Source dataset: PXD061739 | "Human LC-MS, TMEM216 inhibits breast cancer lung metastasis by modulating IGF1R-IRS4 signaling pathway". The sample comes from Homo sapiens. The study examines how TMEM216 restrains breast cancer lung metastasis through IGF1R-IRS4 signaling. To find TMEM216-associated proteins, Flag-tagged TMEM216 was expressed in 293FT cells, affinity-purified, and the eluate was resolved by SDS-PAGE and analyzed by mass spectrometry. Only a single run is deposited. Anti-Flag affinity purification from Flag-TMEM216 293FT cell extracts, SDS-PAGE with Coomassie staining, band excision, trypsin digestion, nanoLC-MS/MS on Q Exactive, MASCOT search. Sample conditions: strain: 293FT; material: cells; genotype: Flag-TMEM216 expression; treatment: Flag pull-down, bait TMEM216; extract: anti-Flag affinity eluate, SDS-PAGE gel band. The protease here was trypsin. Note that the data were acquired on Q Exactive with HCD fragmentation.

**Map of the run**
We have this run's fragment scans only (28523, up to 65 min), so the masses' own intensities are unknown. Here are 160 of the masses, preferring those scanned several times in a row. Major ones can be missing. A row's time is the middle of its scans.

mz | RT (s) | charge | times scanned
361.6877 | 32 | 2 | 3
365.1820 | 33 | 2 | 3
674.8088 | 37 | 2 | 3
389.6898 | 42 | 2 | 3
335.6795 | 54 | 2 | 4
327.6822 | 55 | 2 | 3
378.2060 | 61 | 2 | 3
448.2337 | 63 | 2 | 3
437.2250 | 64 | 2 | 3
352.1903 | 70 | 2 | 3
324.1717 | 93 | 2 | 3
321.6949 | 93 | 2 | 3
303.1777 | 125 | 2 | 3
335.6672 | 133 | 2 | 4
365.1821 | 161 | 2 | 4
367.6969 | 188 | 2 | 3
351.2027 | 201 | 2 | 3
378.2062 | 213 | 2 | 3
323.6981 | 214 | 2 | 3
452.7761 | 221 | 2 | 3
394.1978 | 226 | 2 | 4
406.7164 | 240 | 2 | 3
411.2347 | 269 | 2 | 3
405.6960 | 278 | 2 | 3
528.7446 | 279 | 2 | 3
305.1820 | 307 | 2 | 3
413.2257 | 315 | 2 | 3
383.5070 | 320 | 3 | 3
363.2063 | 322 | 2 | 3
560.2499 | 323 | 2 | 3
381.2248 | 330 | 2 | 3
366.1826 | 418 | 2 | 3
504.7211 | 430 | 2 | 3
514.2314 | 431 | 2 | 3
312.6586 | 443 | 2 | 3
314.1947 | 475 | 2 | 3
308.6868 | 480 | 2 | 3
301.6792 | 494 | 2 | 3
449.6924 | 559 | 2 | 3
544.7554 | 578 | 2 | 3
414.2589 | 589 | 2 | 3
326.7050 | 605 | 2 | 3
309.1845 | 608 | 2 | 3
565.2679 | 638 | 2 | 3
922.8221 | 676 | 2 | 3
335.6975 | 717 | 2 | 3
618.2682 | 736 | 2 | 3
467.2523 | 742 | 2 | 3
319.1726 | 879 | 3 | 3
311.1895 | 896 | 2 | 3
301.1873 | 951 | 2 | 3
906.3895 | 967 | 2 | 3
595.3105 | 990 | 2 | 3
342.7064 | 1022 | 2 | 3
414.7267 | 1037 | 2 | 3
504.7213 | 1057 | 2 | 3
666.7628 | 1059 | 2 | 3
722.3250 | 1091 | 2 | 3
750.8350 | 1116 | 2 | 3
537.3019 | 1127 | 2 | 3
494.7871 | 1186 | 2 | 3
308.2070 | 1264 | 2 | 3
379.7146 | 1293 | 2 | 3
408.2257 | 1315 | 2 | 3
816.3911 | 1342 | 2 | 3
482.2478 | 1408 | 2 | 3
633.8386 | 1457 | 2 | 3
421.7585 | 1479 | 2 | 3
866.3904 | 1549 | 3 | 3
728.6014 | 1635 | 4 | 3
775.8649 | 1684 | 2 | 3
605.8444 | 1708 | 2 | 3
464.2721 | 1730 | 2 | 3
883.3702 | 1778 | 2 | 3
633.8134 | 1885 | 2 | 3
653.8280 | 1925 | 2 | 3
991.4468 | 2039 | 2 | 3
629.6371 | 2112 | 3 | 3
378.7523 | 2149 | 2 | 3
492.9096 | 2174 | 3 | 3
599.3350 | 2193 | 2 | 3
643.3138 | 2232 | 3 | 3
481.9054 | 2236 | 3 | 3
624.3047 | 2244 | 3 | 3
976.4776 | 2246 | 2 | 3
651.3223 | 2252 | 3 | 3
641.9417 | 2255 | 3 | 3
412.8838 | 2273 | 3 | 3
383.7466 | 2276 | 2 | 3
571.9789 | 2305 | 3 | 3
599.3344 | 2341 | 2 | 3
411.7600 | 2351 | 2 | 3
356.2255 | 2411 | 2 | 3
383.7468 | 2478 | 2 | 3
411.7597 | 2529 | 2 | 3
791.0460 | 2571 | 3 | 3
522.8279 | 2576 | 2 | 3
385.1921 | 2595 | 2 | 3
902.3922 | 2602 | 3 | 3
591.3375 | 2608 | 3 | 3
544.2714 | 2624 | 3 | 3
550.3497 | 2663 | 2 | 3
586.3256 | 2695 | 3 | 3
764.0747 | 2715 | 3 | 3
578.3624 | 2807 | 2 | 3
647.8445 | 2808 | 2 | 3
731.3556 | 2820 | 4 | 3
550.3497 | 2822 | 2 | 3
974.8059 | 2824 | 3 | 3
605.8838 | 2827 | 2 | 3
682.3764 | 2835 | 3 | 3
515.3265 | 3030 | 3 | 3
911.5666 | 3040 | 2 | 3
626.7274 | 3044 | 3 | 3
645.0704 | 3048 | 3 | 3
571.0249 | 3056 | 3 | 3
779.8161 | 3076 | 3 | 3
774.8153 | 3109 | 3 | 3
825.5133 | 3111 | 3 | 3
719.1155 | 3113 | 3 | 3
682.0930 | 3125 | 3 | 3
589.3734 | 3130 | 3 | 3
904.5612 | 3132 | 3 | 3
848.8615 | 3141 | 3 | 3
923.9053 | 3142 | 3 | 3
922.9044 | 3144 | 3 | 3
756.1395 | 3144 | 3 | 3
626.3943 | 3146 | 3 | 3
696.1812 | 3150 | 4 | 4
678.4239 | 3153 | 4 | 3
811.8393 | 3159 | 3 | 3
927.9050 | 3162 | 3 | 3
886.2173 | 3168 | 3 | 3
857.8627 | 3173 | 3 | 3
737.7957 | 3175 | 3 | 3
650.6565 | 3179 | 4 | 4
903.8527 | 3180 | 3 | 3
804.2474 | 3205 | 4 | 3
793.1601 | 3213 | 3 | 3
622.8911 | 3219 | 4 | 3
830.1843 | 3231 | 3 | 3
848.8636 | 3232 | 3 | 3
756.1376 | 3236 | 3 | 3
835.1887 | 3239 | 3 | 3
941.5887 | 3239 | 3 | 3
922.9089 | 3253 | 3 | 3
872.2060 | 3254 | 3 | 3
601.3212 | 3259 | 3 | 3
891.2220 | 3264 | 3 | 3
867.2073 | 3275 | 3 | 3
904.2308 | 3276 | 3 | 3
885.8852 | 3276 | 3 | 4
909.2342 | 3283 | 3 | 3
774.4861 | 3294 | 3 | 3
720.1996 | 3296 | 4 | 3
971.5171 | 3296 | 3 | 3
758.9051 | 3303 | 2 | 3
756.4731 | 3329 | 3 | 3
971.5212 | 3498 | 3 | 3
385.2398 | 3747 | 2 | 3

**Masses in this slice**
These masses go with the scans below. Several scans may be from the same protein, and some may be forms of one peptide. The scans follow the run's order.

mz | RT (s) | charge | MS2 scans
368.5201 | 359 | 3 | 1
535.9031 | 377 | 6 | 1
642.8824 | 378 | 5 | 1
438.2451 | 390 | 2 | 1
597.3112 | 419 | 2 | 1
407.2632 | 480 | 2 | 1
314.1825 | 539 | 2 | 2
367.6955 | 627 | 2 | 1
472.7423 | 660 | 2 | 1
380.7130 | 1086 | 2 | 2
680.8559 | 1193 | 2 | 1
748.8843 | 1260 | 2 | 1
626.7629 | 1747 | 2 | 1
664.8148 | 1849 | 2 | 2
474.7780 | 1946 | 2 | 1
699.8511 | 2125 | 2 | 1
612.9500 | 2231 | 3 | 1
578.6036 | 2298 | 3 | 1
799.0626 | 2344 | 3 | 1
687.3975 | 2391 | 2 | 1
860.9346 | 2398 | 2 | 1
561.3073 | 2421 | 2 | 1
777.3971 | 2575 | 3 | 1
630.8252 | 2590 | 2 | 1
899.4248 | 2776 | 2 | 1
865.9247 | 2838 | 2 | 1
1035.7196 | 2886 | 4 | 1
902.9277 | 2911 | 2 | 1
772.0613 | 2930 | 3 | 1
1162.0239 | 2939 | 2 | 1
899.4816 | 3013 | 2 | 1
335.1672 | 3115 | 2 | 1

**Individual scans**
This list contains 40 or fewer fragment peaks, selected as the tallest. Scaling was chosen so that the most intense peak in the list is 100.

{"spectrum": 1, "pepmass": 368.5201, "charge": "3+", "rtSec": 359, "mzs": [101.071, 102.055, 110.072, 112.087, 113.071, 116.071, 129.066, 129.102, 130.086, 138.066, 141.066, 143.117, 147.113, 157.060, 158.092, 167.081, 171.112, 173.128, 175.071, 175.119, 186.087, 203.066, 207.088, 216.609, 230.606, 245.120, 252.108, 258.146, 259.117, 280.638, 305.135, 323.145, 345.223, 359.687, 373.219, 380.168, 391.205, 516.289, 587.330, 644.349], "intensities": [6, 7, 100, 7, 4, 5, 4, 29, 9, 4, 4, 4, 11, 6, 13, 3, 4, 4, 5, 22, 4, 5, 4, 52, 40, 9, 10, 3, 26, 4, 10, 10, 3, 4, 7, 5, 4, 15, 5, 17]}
Explained peaks:
- y1 +R, 175.119
- y3 +GL, 345.223
- y5 +GN, 516.289
- y6 +A, 587.330
- y7 +G, 644.349
- y8++ +H, 391.205
- b2 +HN, 252.108
- b3 +A, 323.145
- b4++ +H, 230.606
- b5++ +G, 259.117
- b8++ +AGN, 380.168
- y1-NH3, 158.092
- b3-H2O, 305.135
- internal GA-CO, 101.071
- internal GA, 129.066
- internal GL-CO, 143.117
- internal GL, 171.112
- internal NA, 186.087
- imm(H), 110.072
- imm(R-NH3), 112.087
Rank 1: HNAHGAGNGLR
Chance of being right: 0.99
Source protein: Protein phosphatase 1B (PPM1B, O75688)

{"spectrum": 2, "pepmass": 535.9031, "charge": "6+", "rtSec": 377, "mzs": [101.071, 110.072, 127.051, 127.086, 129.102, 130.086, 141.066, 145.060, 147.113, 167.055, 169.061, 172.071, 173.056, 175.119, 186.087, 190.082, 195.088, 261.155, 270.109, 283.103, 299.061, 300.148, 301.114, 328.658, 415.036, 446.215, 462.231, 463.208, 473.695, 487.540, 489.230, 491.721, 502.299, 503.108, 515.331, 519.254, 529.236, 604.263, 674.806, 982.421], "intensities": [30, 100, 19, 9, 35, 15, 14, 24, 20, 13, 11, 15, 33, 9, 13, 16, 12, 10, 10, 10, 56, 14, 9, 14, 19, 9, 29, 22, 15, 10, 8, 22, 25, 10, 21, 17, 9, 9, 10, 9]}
Explained peaks:
- y1 +K, 147.113
- y3 +GG, 261.155
- y6 +GSG, 462.231
- y7++ +H, 300.148
- y8++ +G, 328.658
- y11++ +PGD, 463.208
- y12 +G, 982.421
- y12++, 491.721
- b2 +DG, 173.056
- b3 +Q, 301.114
- y1-H2O, 129.102
- y1-NH3, 130.086
- y15-NH3++, 604.263
- b3-H2O, 283.103
- a2, 145.060
- internal GGG, 172.071
- internal GQ, 186.087
- internal GH, 195.088
- internal PGD, 270.109
- imm(Q), 101.071
- imm(H), 110.072
Rank 1: DGQGTAGGHGSGGGQRPGGGHGSGGGQGPGDGHGSGGGK
Chance of being right: 0.60
Source protein: Insulin receptor substrate 4 (IRS4, O14654), if the peptide is right

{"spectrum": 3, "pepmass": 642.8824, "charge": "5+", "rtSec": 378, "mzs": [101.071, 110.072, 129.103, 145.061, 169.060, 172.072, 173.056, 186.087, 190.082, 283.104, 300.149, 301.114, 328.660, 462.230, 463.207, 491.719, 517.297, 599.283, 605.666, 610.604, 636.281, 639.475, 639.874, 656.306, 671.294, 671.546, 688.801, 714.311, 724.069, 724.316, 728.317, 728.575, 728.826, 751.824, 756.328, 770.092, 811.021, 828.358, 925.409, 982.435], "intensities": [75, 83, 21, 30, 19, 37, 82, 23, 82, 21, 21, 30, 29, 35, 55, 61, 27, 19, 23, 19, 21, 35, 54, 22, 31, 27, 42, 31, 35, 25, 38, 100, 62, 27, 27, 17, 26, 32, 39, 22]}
Explained peaks:
- y6, 462.230
- y7 +H, 599.283
- y7++, 300.149
- y8 +G, 656.306
- y8++, 328.660
- y10 +GD, 828.358
- y11 +P, 925.409
- y11++, 463.207
- y12 +G, 982.435
- y12++, 491.719
- b2 +DG, 173.056
- b3 +Q, 301.114
- y1-H2O, 129.103
- b3-H2O, 283.104
- a2, 145.061
- precursor-NH3^5, 639.475
- internal GGG, 172.072
- internal GQ, 186.087
- imm(Q), 101.071
- imm(H), 110.072
Rank 1: DGQGTAGGHGSGGGQRPGGGHGSGGGQGPGDGHGSGGGK
Chance of being right: 0.60
Source protein: Insulin receptor substrate 4 (IRS4, O14654), if the peptide is right

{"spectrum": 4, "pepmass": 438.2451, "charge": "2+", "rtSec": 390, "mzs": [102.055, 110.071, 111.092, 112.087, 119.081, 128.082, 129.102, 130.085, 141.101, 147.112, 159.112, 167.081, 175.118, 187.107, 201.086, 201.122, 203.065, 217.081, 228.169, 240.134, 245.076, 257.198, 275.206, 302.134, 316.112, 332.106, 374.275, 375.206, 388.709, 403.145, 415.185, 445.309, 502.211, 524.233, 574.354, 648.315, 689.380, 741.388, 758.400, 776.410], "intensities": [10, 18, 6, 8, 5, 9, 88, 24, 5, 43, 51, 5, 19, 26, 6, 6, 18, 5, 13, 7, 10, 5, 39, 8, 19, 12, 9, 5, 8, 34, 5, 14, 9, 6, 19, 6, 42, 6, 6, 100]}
Explained peaks:
- y1 +K, 147.112
- y2 +K, 275.206
- y3 +V, 374.275
- y4 +A, 445.309
- y5 +E, 574.354
- y6 +D, 689.380
- y7 +S, 776.410
- y7++, 388.709
- b2 +VS, 187.107
- b3 +D, 302.134
- b5 +EA, 502.211
- y1-H2O, 129.102
- y1-NH3, 130.085
- y2-H2O, 257.198
- y7-H2O, 758.400
- a2, 159.112
- internal EA, 201.086
- internal SD, 203.065
- internal DE-CO, 217.081
- internal VK, 228.169
- internal DE, 245.076
- internal DEA, 316.112
- internal SDE, 332.106
- internal SDEA, 403.145
- imm(E), 102.055
Rank 1: VSDEAVKK
Chance of being right: 0.99
Source protein: Protein phosphatase 1B (PPM1B, O75688)

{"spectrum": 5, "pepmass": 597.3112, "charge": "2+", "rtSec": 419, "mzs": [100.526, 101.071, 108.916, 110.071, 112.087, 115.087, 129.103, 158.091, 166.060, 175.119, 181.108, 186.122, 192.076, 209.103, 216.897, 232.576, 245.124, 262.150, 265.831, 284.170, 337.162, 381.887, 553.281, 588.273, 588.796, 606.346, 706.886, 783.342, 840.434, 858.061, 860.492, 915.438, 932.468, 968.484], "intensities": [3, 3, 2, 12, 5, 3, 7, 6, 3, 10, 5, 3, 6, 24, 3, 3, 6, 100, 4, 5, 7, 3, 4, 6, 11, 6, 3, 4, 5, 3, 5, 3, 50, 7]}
Explained peaks:
- y1 +R, 175.119
- y2 +S, 262.150
- y5 +PND, 588.273
- b2 +AH, 209.103
- b3 +Q, 337.162
- b5 +LR, 606.346
- b8 +PND, 932.468
- y1-NH3, 158.091
- y2-NH3, 245.124
- y7-NH3, 840.434
- y8-NH3, 968.484
- y9-NH3++, 553.281
- b8-NH3, 915.438
- a2, 181.108
- precursor-NH3++, 588.796
- imm(Q), 101.071
- imm(H), 110.071
- imm(R-NH3), 112.087
Rank 1: AHQLRPNDSR
Chance of being right: 0.99
Source protein: Cell division cycle protein 23 homolog (CDC23, Q9UJX2)

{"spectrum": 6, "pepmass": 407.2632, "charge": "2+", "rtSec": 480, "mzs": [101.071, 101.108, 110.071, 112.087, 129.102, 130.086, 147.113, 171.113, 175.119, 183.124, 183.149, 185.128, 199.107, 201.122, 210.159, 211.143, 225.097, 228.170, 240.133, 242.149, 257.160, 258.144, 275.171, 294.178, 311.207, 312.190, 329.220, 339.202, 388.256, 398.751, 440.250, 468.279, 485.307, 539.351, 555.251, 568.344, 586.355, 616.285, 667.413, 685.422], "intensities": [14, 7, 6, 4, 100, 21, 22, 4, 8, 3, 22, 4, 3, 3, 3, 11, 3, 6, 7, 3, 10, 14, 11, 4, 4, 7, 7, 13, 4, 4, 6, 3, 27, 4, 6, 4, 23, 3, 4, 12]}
Explained peaks:
- y1 +K, 147.113
- y2 +Q, 275.171
- y3 +L, 388.256
- y4 +P, 485.307
- y5 +T, 586.355
- y6 +V, 685.422
- b2 +KV, 228.170
- b3 +T, 329.220
- b5 +PL, 539.351
- b6 +Q, 667.413
- y1-H2O, 129.102
- y1-NH3, 130.086
- y2-H2O, 257.160
- y2-NH3, 258.144
- y4-NH3, 468.279
- y5-H2O, 568.344
- b2-H2O, 210.159
- b2-NH3, 211.143
- b3-H2O, 311.207
- b3-NH3, 312.190
- a1, 101.108
- precursor-NH3++, 398.751
- internal TP-CO, 171.113
- internal TP, 199.107
- internal VT, 201.122
- internal LQ, 242.149
- internal PLQ, 339.202
- internal TPLQ, 440.250
- imm(Q), 101.071
Rank 1: KVTPLQK
Chance of being right: 0.99
Source protein: FAST kinase domain-containing protein 4 (TBRG4, Q969Z0)

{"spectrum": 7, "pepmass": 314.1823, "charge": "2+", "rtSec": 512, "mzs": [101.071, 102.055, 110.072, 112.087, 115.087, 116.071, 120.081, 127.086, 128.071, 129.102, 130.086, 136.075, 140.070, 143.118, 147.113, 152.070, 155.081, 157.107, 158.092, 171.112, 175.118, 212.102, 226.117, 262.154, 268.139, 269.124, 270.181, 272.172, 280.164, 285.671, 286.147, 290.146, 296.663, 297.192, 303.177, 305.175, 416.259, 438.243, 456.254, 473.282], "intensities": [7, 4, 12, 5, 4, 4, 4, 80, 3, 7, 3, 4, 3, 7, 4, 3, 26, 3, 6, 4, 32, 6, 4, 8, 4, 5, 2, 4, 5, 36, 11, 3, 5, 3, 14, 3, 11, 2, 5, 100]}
Explained peaks:
- y1 +R, 175.118
- y3 +GA, 303.177
- y4 +L, 416.259
- y5 +G, 473.282
- y6++ +P, 285.671
- b2 +GP, 155.081
- b3 +G, 212.102
- y1-H2O, 157.107
- y1-NH3, 158.092
- y3-NH3, 286.147
- y5-NH3, 456.254
- a2, 127.086
- precursor-H2O++, 305.175
- internal GL-CO, 143.118
- internal GL, 171.112
- imm(R-NH3), 112.087
Rank 1: GPGLGAR
Chance of being right: 0.95
Source protein: Atos homolog protein B (ATOSB, Q7L5A3)

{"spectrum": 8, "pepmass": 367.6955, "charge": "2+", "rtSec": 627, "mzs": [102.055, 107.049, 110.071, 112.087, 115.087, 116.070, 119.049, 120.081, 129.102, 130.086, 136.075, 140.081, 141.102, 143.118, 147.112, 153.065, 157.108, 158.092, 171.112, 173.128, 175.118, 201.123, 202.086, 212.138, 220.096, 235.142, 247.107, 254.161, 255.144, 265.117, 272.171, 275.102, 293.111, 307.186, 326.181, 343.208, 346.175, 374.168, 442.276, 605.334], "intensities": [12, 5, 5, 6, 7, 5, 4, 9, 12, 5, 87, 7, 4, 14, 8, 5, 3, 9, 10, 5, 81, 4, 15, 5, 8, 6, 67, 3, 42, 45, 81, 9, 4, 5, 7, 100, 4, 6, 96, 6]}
Explained peaks: no assignments
Rank 1: no peptide assigned

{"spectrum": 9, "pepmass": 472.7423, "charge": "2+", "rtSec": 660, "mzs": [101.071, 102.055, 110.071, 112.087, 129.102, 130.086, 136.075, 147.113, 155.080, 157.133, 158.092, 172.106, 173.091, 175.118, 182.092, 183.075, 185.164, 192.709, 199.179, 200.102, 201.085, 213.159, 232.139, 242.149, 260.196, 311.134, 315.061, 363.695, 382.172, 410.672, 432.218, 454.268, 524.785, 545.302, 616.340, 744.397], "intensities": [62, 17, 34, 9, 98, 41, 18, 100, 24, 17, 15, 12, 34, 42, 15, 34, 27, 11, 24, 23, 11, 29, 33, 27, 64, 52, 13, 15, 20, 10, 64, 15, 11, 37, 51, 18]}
Explained peaks:
- y1 +R, 175.118
- y2 +G, 232.139
- y4 +AE, 432.218
- y5 +L, 545.302
- y6 +A, 616.340
- y7 +Q, 744.397
- b2 +EA, 201.085
- y1-NH3, 158.092
- y7-H2O++, 363.695
- b2-H2O, 183.075
- b3-H2O, 311.134
- b4-H2O, 382.172
- a1, 102.055
- a2, 173.091
- imm(Q), 101.071
- imm(R-NH3), 112.087
Rank 1: EAQALAEGR
Chance of being right: 0.99
Source protein: EVI5-like protein (EVI5L, Q96CN4)

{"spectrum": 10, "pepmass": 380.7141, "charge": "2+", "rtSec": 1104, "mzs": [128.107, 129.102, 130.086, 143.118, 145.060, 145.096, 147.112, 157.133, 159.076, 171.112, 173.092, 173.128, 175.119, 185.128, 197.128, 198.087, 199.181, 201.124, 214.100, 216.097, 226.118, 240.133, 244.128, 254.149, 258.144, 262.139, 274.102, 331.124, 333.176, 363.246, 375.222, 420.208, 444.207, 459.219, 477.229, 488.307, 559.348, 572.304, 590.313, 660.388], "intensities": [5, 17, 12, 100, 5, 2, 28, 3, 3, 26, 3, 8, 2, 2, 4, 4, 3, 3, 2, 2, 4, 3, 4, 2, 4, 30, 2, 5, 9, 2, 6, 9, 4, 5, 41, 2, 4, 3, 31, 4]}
Explained peaks:
- y1 +K, 147.112
- y2 +D, 262.139
- y3 +A, 333.176
- y4 +S, 420.208
- y5 +G, 477.229
- y6 +L, 590.313
- b2 +GL, 171.112
- y1-H2O, 129.102
- y1-NH3, 130.086
- y2-H2O, 244.128
- y5-H2O, 459.219
- y6-H2O, 572.304
- a2, 143.118
- internal GS, 145.060
- internal SA, 159.076
- internal GSA-H2O, 198.087
- internal GSA, 216.097
- internal LGS-H2O, 240.133
- internal LGS, 258.144
- internal SAD, 274.102
- internal GSAD, 331.124
Rank 1: GLLGSADK
Chance of being right: 0.99
Source protein: FAST kinase domain-containing protein 4 (TBRG4, Q969Z0)

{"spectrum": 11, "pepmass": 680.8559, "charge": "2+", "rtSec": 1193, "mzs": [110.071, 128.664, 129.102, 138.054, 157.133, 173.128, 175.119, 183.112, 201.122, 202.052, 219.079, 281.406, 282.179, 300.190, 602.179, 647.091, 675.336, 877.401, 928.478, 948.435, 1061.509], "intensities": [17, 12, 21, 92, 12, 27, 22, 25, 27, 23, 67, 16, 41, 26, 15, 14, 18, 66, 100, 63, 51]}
Explained peaks:
- y1 +R, 175.119
- y7, 675.336
- y9 +SD, 877.401
- y10 +A, 948.435
- y11 +L, 1061.509
- b2 +VT, 201.122
- b3 +V, 300.190
- b2-H2O, 183.112
- b3-H2O, 282.179
- a2, 173.128
Rank 1: VTVLASDGSSTPAR
Chance of being right: 0.90
Source protein: Protocadherin-9 (PCDH9, Q9HC56)

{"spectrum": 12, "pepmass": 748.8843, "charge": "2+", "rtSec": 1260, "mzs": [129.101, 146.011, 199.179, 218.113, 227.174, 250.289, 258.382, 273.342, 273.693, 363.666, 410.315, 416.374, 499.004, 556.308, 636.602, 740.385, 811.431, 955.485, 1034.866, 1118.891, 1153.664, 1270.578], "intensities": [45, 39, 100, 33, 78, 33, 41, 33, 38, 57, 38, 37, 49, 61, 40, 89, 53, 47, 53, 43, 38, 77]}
Explained peaks:
- y5, 556.308
- y7 +PS, 740.385
- y8 +A, 811.431
- y10 +SG, 955.485
- y13 +GEE, 1270.578
- b2 +IL, 227.174
- y1-H2O, 129.101
- a2, 199.179
Rank 1: ILGEESGAPSPSPQK
Chance of being right: 0.90
Source protein: Serine/threonine-protein kinase TAO2 (TAOK2, Q9UL54)

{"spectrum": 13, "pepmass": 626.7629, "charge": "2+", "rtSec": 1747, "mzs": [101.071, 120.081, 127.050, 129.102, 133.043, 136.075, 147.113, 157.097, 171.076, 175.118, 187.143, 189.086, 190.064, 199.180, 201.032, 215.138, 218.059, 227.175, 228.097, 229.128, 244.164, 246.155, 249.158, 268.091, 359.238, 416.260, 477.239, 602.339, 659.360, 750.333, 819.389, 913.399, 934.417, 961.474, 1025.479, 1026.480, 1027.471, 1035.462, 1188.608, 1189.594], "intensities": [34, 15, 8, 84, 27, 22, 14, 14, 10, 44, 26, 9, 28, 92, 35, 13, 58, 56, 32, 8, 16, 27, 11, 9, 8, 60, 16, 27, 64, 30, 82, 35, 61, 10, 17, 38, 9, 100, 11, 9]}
Explained peaks:
- y1 +R, 175.118
- y2 +A, 246.155
- y3 +L, 359.238
- y4 +G, 416.260
- y5 +W, 602.339
- y6 +G, 659.360
- y7 +C[Carbamidomethyl], 819.389
- y8 +D, 934.417
- y9 +T, 1035.462
- b2 +GC[Carbamidomethyl], 218.059
- y2-NH3, 229.128
- a2, 190.064
- imm(C(cam)), 133.043
Rank 1: GC[Carbamidomethyl]TDC[Carbamidomethyl]GWGLAR
Chance of being right: 0.99
Source protein: Ceramide synthase 1 (CERS1, P27544)

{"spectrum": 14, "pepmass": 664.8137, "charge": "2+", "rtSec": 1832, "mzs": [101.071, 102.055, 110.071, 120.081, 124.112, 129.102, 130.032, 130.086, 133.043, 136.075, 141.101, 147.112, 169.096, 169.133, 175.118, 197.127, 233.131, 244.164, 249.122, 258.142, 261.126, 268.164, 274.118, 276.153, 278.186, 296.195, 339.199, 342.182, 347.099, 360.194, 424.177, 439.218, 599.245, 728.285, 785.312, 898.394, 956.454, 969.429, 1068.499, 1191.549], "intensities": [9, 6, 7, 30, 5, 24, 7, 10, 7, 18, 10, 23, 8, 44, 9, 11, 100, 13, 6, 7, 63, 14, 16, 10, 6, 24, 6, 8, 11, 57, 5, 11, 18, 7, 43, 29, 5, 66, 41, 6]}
Explained peaks:
- y1 +K, 147.112
- y2 +E, 276.153
- y3 +Y, 439.218
- y4 +C[Carbamidomethyl], 599.245
- y5 +E, 728.285
- y6 +G, 785.312
- y7 +L, 898.394
- y8 +A, 969.429
- y9 +V, 1068.499
- b2 +M[Oxidation]L, 261.126
- b3 +V, 360.194
- y1-H2O, 129.102
- y1-NH3, 130.086
- y2-H2O, 258.142
- b2-CH4SO, 197.127
- b3-CH4SO, 296.195
- b3-H2O, 342.182
- a2, 233.131
- internal GEC[Carbamidomethyl], 347.099
- imm(E), 102.055
- imm(C(cam)), 133.043
- imm(Y), 136.075
Rank 1: M[Oxidation]LVALGEC[Carbamidomethyl]YEK
Chance of being right: 0.99
Source protein: Cell division cycle protein 23 homolog (CDC23, Q9UJX2)

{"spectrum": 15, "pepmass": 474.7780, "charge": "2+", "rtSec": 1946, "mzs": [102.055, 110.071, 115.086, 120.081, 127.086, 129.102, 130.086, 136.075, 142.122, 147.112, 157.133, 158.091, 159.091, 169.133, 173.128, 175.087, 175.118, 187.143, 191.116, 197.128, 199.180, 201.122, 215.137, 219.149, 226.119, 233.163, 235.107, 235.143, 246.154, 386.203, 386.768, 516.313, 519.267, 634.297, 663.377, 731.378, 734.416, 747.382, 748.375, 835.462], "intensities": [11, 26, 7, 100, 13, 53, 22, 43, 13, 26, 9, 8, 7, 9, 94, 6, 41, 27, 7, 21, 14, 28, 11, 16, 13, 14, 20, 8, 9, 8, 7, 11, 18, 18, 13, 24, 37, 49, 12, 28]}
Explained peaks:
- y1 +R, 175.118
- y4 +IVE, 516.313
- y5 +F, 663.377
- y6 +A, 734.416
- y7 +T, 835.462
- b2 +IT, 215.137
- y1-NH3, 158.091
- y3-NH3, 386.203
- b2-H2O, 197.128
- a2, 187.143
- imm(E), 102.055
- imm(F), 120.081
Rank 1: ITAFIVER
Chance of being right: 0.95
Source protein: Complex I assembly factor ACAD9, mitochondrial (ACAD9, Q9H845)

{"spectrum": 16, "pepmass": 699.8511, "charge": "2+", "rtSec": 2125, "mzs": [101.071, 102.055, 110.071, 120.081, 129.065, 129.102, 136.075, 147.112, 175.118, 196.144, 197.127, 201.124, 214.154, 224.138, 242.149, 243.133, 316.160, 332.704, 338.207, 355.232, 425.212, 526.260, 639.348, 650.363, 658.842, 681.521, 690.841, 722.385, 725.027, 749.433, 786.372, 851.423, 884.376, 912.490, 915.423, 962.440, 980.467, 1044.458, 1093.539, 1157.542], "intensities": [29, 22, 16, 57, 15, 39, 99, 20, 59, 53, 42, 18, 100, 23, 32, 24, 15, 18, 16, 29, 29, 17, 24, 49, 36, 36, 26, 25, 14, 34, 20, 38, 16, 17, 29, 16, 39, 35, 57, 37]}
Explained peaks:
- y1 +R, 175.118
- y3 +SY, 425.212
- y4 +T, 526.260
- y5 +L, 639.348
- y6 +M[Oxidation], 786.372
- y7 +E, 915.423
- y8 +E, 1044.458
- y9 +L, 1157.542
- b2 +QL, 242.149
- b3 +L, 355.232
- y7-CH4SO, 851.423
- y8-CH4SO, 980.467
- b2-H2O, 224.138
- b3-NH3, 338.207
- a1, 101.071
- a2, 214.154
- precursor-H2O++, 690.841
- internal LE, 243.133
- imm(E), 102.055
- imm(Y), 136.075
Rank 1: QLLEEM[Oxidation]LTSYR
Chance of being right: 0.99
Source protein: Protein phosphatase 1B (PPM1B, O75688)

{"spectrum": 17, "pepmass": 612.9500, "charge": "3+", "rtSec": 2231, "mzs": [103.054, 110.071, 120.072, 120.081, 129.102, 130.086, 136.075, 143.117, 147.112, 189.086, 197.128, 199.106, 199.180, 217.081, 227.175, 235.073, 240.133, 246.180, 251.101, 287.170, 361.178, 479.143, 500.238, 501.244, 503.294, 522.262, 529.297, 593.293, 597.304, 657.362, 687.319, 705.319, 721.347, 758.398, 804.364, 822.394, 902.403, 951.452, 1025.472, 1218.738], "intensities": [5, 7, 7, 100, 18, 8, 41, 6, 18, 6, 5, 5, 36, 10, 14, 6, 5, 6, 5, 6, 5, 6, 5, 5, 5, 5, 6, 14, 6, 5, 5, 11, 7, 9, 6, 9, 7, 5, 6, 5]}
Explained peaks:
- y1 +K, 147.112
- y2 +V, 246.180
- y4 +M[Oxidation]E, 522.262
- y5 +A, 593.293
- y6 +Q, 721.347
- y6++, 361.178
- y7 +T, 822.394
- b2 +LL, 227.175
- b6, 705.319
- y1-H2O, 129.102
- y1-NH3, 130.086
- y5-CH4SO, 529.297
- y7-CH4SO, 758.398
- y8-H2O, 951.452
- a2, 199.180
- internal SE-CO, 189.086
- internal SE, 217.081
- internal M[Oxidation]S, 235.073
- internal M[Oxidation]SED, 479.143
- imm(F), 120.081
- imm(Y), 136.075
Rank 1: LLM[Oxidation]SEDYFTQAM[Oxidation]EVK
Chance of being right: 0.99
Source protein: Leucine-rich PPR motif-containing protein, mitochondrial (LRPPRC, P42704)

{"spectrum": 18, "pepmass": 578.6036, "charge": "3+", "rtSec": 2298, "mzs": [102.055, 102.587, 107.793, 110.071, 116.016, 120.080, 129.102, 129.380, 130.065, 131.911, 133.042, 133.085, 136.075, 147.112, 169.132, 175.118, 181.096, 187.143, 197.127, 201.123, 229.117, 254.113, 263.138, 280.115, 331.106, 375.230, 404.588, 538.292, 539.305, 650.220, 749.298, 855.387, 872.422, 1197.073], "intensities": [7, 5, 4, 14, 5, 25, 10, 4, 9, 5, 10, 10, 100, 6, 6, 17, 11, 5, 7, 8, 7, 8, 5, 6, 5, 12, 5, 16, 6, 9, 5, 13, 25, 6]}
Explained peaks:
- y1 +R, 175.118
- y3 +SL, 375.230
- y4 +Y, 538.292
- y7 +GNY, 872.422
- b2 +VE, 229.117
- b5 +TC[Carbamidomethyl]C[Carbamidomethyl], 650.220
- b6 +V, 749.298
- y7-NH3, 855.387
- a2, 201.123
- imm(E), 102.055
- imm(C(cam)), 133.042
- imm(Y), 136.075
Rank 1: VETC[Carbamidomethyl]C[Carbamidomethyl]VIGNYYSLR
Chance of being right: 0.99
Source protein: Cell division cycle protein 23 homolog (CDC23, Q9UJX2)

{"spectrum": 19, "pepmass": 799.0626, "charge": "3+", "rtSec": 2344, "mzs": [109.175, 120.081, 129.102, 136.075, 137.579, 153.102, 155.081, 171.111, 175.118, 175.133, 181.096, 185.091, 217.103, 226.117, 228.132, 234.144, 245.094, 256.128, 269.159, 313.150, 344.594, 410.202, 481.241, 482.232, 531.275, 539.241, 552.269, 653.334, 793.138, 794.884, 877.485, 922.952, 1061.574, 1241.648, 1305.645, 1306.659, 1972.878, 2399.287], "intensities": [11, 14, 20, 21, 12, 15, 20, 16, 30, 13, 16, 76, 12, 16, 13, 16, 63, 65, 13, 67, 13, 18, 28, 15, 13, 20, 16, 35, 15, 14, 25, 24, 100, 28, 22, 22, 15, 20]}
Explained peaks:
- y1 +R, 175.118
- y7, 877.485
- y9 +PS, 1061.574
- y11 +PM[Oxidation], 1305.645
- y11++, 653.334
- y14++ +GPE, 794.884
- b2 +[Acetyl]-AA, 185.091
- b3 +A, 256.128
- b4 +G, 313.150
- b5 +P, 410.202
- b6 +A, 481.241
- b7 +A, 552.269
- a3, 228.132
- internal GP, 155.081
- internal AGP, 226.117
- internal PM[Oxidation], 245.094
- imm(Y), 136.075
- y11 13C, 1306.659
Rank 1: [Acetyl]-AAAGPAAGPTGPEPM[Oxidation]PSYAQLVQR
Chance of being right: 0.90
Source protein: Ceramide synthase 1 (CERS1, P27544)

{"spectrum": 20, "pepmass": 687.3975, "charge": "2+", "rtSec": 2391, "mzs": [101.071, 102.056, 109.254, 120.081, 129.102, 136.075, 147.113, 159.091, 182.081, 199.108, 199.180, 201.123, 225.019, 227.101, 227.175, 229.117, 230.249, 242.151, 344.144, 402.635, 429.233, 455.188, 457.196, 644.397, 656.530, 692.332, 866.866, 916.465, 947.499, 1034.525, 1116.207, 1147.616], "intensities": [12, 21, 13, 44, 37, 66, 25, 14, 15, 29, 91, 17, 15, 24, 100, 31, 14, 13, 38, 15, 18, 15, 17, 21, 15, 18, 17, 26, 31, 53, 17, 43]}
Explained peaks:
- y1 +K, 147.113
- y9, 947.499
- y10 +S, 1034.525
- y11 +L, 1147.616
- b2 +IL, 227.175
- y1-H2O, 129.102
- a2, 199.180
- imm(E), 102.056
Rank 1: ILLSGSETVDVLK
Chance of being right: 0.90
Source protein: SUMO-interacting motif-containing protein 1 (SIMC1, Q8NDZ2)

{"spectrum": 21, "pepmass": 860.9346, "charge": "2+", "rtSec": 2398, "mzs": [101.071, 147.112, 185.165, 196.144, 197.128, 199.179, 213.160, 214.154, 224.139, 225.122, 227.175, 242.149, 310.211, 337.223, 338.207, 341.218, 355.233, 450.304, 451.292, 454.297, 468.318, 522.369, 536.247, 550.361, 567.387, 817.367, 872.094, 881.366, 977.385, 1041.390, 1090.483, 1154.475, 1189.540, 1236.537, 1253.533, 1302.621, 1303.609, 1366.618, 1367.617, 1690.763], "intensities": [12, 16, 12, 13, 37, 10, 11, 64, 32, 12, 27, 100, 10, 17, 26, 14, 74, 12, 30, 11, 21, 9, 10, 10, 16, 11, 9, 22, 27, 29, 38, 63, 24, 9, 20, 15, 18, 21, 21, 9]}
Explained peaks:
- y1 +K, 147.112
- y4 +NM[Oxidation]Q, 536.247
- y7 +SEE, 881.366
- y8 +C[Carbamidomethyl], 1041.390
- y9 +L, 1154.475
- y10 +V, 1253.533
- y11 +L, 1366.618
- b2 +QL, 242.149
- b3 +I, 355.233
- b4 +L, 468.318
- b5 +V, 567.387
- y7-CH4SO, 817.367
- y9-CH4SO, 1090.483
- y10-CH4SO, 1189.540
- y10-NH3, 1236.537
- b2-H2O, 224.139
- b2-NH3, 225.122
- b3-H2O, 337.223
- b3-NH3, 338.207
- b4-H2O, 450.304
- b4-NH3, 451.292
- b5-NH3, 550.361
- a1, 101.071
- a2, 214.154
- internal LV-CO, 185.165
- internal LI-CO, 199.179
- internal LV, 213.160
- internal LI, 227.175
- y11 13C, 1367.617
Rank 1: QLILVLC[Carbamidomethyl]SEENM[Oxidation]QK
Chance of being right: 0.99
Source protein: Leucine-rich PPR motif-containing protein, mitochondrial (LRPPRC, P42704)

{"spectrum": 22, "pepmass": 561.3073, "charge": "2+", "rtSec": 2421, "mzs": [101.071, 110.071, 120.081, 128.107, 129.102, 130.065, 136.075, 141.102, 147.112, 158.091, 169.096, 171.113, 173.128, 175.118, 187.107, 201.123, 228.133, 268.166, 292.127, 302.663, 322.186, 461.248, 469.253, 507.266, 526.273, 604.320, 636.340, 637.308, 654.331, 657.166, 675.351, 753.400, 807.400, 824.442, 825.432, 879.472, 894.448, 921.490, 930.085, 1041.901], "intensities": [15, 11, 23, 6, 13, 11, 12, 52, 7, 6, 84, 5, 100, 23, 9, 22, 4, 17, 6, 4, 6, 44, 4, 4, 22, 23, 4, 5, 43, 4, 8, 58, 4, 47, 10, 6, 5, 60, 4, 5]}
Explained peaks:
- y1 +K, 147.112
- y4 +SC[Carbamidomethyl]L, 507.266
- y5 +F, 654.331
- y7 +VA, 824.442
- y8 +P, 921.490
- y8++, 461.248
- b2 +SL, 201.123
- y1-H2O, 129.102
- y5-NH3, 637.308
- y7-NH3, 807.400
- a2, 173.128
- internal VA, 171.113
- internal PVA, 268.166
- imm(F), 120.081
Rank 1: SLPVAFSC[Carbamidomethyl]LK
Chance of being right: 0.90
Other possibilities: SLPAVFSC[Carbamidomethyl]LK (confidence 0.05)
The peaks leave doubt about the order of one residue pair.
Source protein: Uncharacterized protein C11orf42 (C11orf42, Q8N5U0)

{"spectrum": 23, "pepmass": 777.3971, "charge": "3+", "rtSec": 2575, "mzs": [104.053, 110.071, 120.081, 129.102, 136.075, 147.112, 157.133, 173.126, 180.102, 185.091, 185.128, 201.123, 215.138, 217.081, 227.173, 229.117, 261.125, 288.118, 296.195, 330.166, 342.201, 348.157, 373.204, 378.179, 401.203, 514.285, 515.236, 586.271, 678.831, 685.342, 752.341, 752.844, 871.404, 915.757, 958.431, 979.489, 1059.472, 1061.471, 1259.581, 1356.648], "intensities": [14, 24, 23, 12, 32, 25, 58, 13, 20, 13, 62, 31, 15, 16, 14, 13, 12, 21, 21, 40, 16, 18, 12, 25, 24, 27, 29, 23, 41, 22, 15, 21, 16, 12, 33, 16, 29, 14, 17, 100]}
Explained peaks:
- y1 +K, 147.112
- y3 +C[Carbamidomethyl]A, 378.179
- y4 +H, 515.236
- y5 +A, 586.271
- y6 +V, 685.342
- y8 +GE, 871.404
- y9 +S, 958.431
- y10 +T, 1059.472
- y12 +SL, 1259.581
- y13 +P, 1356.648
- y13++, 678.831
- y14++ +M[Oxidation], 752.341
- b2 +LA, 185.128
- b4 +TD, 401.203
- b5 +L, 514.285
- y1-H2O, 129.102
- y2-NH3, 201.123
- a2, 157.133
- a4, 373.204
- internal PS, 185.091
- internal LT, 215.138
- internal TD, 217.081
- internal LL, 227.173
- internal DL, 229.117
- internal LM[Oxidation], 261.125
- internal ATD, 288.118
- internal TDL, 330.166
- internal DLL, 342.201
- internal SLM[Oxidation], 348.157
- imm(M), 104.053
- imm(H), 110.071
- y14++ 13C, 752.844
Rank 1: LATDLLSLM[Oxidation]PSLTSGEVAHC[Carbamidomethyl]AK
Chance of being right: 0.99
Source protein: FAST kinase domain-containing protein 4 (TBRG4, Q969Z0)

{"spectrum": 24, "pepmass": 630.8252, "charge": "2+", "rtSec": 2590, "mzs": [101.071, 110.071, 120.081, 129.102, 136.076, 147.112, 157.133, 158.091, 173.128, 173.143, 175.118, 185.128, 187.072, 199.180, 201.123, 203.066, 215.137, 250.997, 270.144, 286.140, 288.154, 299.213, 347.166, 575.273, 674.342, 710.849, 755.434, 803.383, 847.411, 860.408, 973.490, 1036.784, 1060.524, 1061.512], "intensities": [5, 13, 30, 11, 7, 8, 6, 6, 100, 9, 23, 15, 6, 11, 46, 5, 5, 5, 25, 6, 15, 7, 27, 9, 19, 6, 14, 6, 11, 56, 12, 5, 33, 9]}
Explained peaks:
- y1 +R, 175.118
- y3 +GD, 347.166
- y5 +LD, 575.273
- y6 +V, 674.342
- y7 +E, 803.383
- y8 +G, 860.408
- y9 +L, 973.490
- y10 +S, 1060.524
- b2 +SL, 201.123
- b3 +S, 288.154
- y1-NH3, 158.091
- b3-H2O, 270.144
- a2, 173.128
- internal GE, 187.072
- internal GEV, 286.140
Rank 1: SLSLGEVLDGDR
Chance of being right: 0.99
Source protein: Transmembrane 9 superfamily member 1 (TM9SF1, O15321)

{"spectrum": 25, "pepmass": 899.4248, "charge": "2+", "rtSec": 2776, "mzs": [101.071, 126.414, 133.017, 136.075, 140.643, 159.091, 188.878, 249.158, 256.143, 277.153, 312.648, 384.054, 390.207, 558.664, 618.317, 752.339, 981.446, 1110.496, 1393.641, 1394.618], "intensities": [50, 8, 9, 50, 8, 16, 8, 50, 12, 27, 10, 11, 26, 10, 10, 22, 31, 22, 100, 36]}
Explained peaks:
- y3 +SQR, 390.207
- y5 +ID, 618.317
- y8 +SEF, 981.446
- y9 +E, 1110.496
- y11 +PW, 1393.641
- b2 +YI, 277.153
- y12-H2O++, 752.339
- a2, 249.158
- imm(Q), 101.071
- imm(Y), 136.075
- imm(W), 159.091
Rank 1: YIQPWESEFIDSQR
Chance of being right: 0.90
Source protein: Pre-mRNA-processing-splicing factor 8 (PRPF8, Q6P2Q9)

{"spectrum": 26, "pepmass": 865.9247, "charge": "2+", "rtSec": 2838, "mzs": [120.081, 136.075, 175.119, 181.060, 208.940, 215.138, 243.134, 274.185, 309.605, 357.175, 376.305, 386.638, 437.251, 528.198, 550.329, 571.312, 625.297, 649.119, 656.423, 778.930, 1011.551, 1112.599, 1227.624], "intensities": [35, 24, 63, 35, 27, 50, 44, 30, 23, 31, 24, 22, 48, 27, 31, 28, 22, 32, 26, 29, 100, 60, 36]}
Explained peaks:
- y1 +R, 175.119
- y2 +V, 274.185
- y3 +Y, 437.251
- y4 +L, 550.329
- y8, 1011.551
- y9 +T, 1112.599
- y10 +D, 1227.624
- b2 +IE, 243.134
- b3 +N, 357.175
- a2, 215.138
- imm(F), 120.081
- imm(Y), 136.075
Rank 1: IENM[Oxidation]DTFSNLLYVR
Chance of being right: 0.99
Source protein: Cell division cycle protein 23 homolog (CDC23, Q9UJX2)

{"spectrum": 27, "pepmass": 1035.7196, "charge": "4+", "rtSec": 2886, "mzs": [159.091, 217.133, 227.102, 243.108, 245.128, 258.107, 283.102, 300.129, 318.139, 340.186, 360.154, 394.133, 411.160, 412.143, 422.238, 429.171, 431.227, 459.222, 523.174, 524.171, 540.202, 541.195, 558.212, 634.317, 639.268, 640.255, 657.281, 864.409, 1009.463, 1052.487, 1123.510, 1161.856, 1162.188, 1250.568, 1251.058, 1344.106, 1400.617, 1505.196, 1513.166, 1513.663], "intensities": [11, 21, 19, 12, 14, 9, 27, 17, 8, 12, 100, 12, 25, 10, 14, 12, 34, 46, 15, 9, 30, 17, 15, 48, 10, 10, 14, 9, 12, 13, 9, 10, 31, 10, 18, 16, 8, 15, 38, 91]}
Explained peaks:
- y3 +FQK, 422.238
- y5 +PD, 634.317
- y7 +TE, 864.409
- y9 +ST, 1052.487
- y10 +A, 1123.510
- y22++, 1250.568
- y26++, 1513.166
- y30+++, 1161.856
- b4, 429.171
- b5 +E, 558.212
- b6 +V, 657.281
- b3-H2O, 283.102
- b4-H2O, 411.160
- b4-NH3, 412.143
- b5-H2O, 540.202
- b5-NH3, 541.195
- b6-H2O, 639.268
- b6-NH3, 640.255
- internal GNQ, 300.129
- internal PEL, 340.186
- internal PFD, 360.154
- internal VPFD, 459.222
- imm(W), 159.091
- y30+++ 13C, 1162.188
- y26++ 13C, 1513.663
Rank 1: EGNQEVPFDVPELWYEDEKHSLNSSSASTTEPDFQK
Chance of being right: 0.90
Source protein: Leucine-rich PPR motif-containing protein, mitochondrial (LRPPRC, P42704)

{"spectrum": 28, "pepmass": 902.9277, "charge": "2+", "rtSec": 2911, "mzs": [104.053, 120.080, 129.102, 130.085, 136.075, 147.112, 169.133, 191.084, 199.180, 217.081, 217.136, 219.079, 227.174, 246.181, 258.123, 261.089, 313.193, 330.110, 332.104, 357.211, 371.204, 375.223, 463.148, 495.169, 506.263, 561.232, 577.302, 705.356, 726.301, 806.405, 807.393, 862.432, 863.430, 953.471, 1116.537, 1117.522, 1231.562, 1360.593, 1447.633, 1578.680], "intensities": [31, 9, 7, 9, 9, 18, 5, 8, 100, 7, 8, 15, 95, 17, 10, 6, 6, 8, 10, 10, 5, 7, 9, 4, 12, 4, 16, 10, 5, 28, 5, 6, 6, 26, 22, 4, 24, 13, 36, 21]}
Compared with scan 17, the neutral mass is about 31.99 Da lighter. The peaks in common include scan 17's b2, y1 and y2.
Explained peaks:
- y1 +K, 147.112
- y2 +V, 246.181
- y3 +E, 375.223
- y4 +M, 506.263
- y5 +A, 577.302
- y6 +Q, 705.356
- y7 +T, 806.405
- y8 +F, 953.471
- y9 +Y, 1116.537
- y10 +D, 1231.562
- y11 +E, 1360.593
- y12 +S, 1447.633
- y13 +M, 1578.680
- b2 +LL, 227.174
- y1-H2O, 129.102
- y1-NH3, 130.085
- y3-H2O, 357.211
- a2, 199.180
- internal MS-CO, 191.084
- internal SE, 217.081
- internal MS, 219.079
- internal ME, 261.089
- internal MSED, 463.148
- internal SEDY, 495.169
- imm(M), 104.053
- imm(F), 120.080
- imm(Y), 136.075
Rank 1: LLMSEDYFTQAMEVK
Chance of being right: 0.99
Source protein: Leucine-rich PPR motif-containing protein, mitochondrial (LRPPRC, P42704)

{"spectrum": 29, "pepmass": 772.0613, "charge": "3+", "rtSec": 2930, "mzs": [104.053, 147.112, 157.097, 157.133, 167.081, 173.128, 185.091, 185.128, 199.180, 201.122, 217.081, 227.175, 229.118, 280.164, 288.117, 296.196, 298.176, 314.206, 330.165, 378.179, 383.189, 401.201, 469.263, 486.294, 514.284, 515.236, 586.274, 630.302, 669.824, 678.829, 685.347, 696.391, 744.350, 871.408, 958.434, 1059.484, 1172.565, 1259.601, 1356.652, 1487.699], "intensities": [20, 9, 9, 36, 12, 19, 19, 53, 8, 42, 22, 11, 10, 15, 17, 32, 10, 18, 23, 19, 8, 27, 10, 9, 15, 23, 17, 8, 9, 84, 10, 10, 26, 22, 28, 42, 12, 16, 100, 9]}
Compared with scan 23, this peptide measures about 16.01 Da lighter. Recurring here: that scan's y5, y6, y8, y9, y10, y12, y13 and y13++. Shifted by that mass, divided by the ion's charge: scan 23's y14++ to 744.350.
Explained peaks:
- y1 +K, 147.112
- y3 +C[Carbamidomethyl]A, 378.179
- y4 +H, 515.236
- y5 +A, 586.274
- y6 +V, 685.347
- y8 +GE, 871.408
- y9 +S, 958.434
- y10 +T, 1059.484
- y11 +L, 1172.565
- y12 +S, 1259.601
- y12++, 630.302
- y13 +P, 1356.652
- y13++, 678.829
- y14 +M, 1487.699
- y14++, 744.350
- b2 +LA, 185.128
- b4 +TD, 401.201
- b5 +L, 514.284
- y2-NH3, 201.122
- y13-H2O++, 669.824
- b4-H2O, 383.189
- b7-H2O, 696.391
- a2, 157.133
- internal PS-CO, 157.097
- internal PS-H2O, 167.081
- internal PS, 185.091
- internal LL-CO, 199.180
- internal TD, 217.081
- internal LL, 227.175
- internal DL, 229.118
- internal PSL-H2O, 280.164
- internal ATD, 288.117
- internal LLS-H2O, 296.196
- internal PSL, 298.176
- internal LLS, 314.206
- internal TDL, 330.165
- imm(M), 104.053
Rank 1: LATDLLSLMPSLTSGEVAHC[Carbamidomethyl]AK
Chance of being right: 0.99
Source protein: FAST kinase domain-containing protein 4 (TBRG4, Q969Z0)

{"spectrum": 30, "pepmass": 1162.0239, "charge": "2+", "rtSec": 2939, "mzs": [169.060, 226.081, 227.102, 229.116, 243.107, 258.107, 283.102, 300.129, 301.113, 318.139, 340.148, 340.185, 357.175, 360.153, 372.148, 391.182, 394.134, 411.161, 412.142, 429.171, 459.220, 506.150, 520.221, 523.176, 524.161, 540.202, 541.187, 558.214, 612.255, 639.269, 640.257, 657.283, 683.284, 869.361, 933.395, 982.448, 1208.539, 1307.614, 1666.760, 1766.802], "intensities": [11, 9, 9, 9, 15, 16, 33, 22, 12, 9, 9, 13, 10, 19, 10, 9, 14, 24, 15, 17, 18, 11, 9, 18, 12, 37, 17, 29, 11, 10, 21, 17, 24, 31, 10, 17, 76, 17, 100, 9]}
Relative to scan 27, this peptide measures about 1816.82 Da lighter. Shared peaks include scan 27's b4, b5 and b6.
Explained peaks:
- y3 +DEK, 391.182
- y4 +E, 520.221
- y5 +Y, 683.284
- y6 +W, 869.361
- y7 +L, 982.448
- y9 +PE, 1208.539
- y10 +V, 1307.614
- y13 +PFD, 1666.760
- b3 +EGN, 301.113
- b4 +Q, 429.171
- b5 +E, 558.214
- b6 +V, 657.283
- b2-H2O, 169.060
- b3-H2O, 283.102
- b4-H2O, 411.161
- b4-NH3, 412.142
- b5-H2O, 540.202
- b5-NH3, 541.187
- b6-H2O, 639.269
- b6-NH3, 640.257
- internal PE, 227.102
- internal EV, 229.116
- internal NQ, 243.107
- internal QE, 258.107
- internal GNQ, 300.129
- internal PEL, 340.185
- internal QEV, 357.175
- internal PFD, 360.153
- internal NQE, 372.148
- internal VPFD, 459.220
Rank 1: EGNQEVPFDVPELWYEDEK
Chance of being right: 0.99
Source protein: Leucine-rich PPR motif-containing protein, mitochondrial (LRPPRC, P42704)

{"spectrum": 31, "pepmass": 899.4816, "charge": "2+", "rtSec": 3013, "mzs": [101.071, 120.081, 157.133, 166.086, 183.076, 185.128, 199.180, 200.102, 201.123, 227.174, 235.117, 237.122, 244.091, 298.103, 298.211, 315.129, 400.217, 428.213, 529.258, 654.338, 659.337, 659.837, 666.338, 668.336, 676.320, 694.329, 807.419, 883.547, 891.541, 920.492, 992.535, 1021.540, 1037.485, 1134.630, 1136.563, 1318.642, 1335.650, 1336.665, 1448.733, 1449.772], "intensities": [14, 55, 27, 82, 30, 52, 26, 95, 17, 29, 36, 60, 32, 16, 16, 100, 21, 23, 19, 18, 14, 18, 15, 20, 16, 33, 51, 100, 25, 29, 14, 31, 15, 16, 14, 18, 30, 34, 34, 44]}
Explained peaks:
- y1 +F, 166.086
- y2 +A, 237.122
- b2 +AQ, 200.102
- b3 +D, 315.129
- b4 +I, 428.213
- b5 +T, 529.258
- b12, 1335.650
- b12++, 668.336
- b13 +L, 1448.733
- b2-NH3, 183.076
- b3-NH3, 298.103
- b12-NH3, 1318.642
- b12-H2O++, 659.337
- a4, 400.217
- internal LA-CO, 157.133
- internal LA, 185.128
- internal LL-CO, 199.180
- internal LL, 227.174
- internal PH, 235.117
- internal QD, 244.091
- internal LLA, 298.211
- internal PHLC[Carbamidomethyl]SV, 694.329
- imm(Q), 101.071
- imm(F), 120.081
- b12-H2O++ 13C, 659.837
Rank 1: AQDITLPHLC[Carbamidomethyl]SVLLAF
Chance of being right: 0.99
Source protein: FAST kinase domain-containing protein 4 (TBRG4, Q969Z0)

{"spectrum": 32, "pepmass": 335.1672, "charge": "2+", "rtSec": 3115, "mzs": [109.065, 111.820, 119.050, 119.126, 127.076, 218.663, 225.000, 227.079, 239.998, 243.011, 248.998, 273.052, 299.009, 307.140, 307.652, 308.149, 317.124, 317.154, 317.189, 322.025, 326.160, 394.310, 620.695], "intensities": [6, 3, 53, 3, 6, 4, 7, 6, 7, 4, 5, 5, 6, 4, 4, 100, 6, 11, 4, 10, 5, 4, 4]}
Explained peaks: no assignments
Rank 1: no reliable match

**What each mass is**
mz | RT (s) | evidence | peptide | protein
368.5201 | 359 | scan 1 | HNAHGAGNGLR | PPM1B
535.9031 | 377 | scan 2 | DGQGTAGGHGSGGGQRPGGGHGSGGGQGPGDGHGSGGGK (uncertain) | IRS4, if the peptide is right
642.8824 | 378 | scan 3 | DGQGTAGGHGSGGGQRPGGGHGSGGGQGPGDGHGSGGGK (uncertain) | IRS4, if the peptide is right
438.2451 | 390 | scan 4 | VSDEAVKK | PPM1B
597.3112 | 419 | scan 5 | AHQLRPNDSR | CDC23
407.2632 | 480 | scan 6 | KVTPLQK | TBRG4
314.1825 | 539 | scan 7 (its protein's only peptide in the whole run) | GPGLGAR | ATOSB (rests on one peptide)
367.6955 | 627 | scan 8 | unknown | -
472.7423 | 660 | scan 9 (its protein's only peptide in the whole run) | EAQALAEGR | EVI5L (rests on one peptide)
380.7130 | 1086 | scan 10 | GLLGSADK | TBRG4
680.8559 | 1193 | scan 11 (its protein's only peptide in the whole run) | VTVLASDGSSTPAR | PCDH9 (rests on one peptide)
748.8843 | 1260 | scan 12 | ILGEESGAPSPSPQK | TAOK2
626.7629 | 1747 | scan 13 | GC[Carbamidomethyl]TDC[Carbamidomethyl]GWGLAR | CERS1
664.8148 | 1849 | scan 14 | M[Oxidation]LVALGEC[Carbamidomethyl]YEK | CDC23
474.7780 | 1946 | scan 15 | ITAFIVER | ACAD9
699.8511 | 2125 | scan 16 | QLLEEM[Oxidation]LTSYR | PPM1B
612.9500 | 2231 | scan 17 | LLM[Oxidation]SEDYFTQAM[Oxidation]EVK | LRPPRC
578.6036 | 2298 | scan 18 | VETC[Carbamidomethyl]C[Carbamidomethyl]VIGNYYSLR | CDC23
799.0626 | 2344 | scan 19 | [Acetyl]-AAAGPAAGPTGPEPM[Oxidation]PSYAQLVQR | CERS1
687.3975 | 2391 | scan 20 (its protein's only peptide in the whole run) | ILLSGSETVDVLK | SIMC1 (rests on one peptide)
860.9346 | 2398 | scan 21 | QLILVLC[Carbamidomethyl]SEENM[Oxidation]QK | LRPPRC
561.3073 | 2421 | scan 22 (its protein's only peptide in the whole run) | SLPVAFSC[Carbamidomethyl]LK | C11orf42 (rests on one peptide)
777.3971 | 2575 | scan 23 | LATDLLSLM[Oxidation]PSLTSGEVAHC[Carbamidomethyl]AK | TBRG4
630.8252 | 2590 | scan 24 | SLSLGEVLDGDR | TM9SF1
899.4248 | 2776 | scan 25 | YIQPWESEFIDSQR | PRPF8
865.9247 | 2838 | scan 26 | IENM[Oxidation]DTFSNLLYVR | CDC23
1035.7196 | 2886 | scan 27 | EGNQEVPFDVPELWYEDEKHSLNSSSASTTEPDFQK | LRPPRC
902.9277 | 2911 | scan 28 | LLMSEDYFTQAMEVK | LRPPRC
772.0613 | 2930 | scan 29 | LATDLLSLMPSLTSGEVAHC[Carbamidomethyl]AK | TBRG4
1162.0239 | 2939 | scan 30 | EGNQEVPFDVPELWYEDEK | LRPPRC
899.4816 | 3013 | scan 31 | AQDITLPHLC[Carbamidomethyl]SVLLAF | TBRG4
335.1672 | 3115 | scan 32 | unknown | -

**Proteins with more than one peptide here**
- Scans 1, 4 and 16: 3 peptides of Protein phosphatase 1B (PPM1B, O75688). These scans cover residues 13-23, 301-308 and 409-419 of its 479 residues.
- Scans 5, 14, 18 and 26: 4 peptides of Cell division cycle protein 23 homolog (CDC23, Q9UJX2). These scans cover residues 297-310, 331-344 and 425-445 of its 597 residues.
- Scans 6, 10, 23, 29 and 31: 4 peptides of FAST kinase domain-containing protein 4 (TBRG4, Q969Z0). These scans cover residues 316-337, 361-376, 488-494 and 502-509 of its 631 residues.
- Scans 13 and 19: 2 peptides of Ceramide synthase 1 (CERS1, P27544). These scans cover residues 2-25 and 36-46 of its 350 residues.
- Scans 17, 21, 27, 28 and 30: 4 peptides of Leucine-rich PPR motif-containing protein, mitochondrial (LRPPRC, P42704). These scans cover residues 684-697, 1002-1037 and 1076-1090 of its 1394 residues.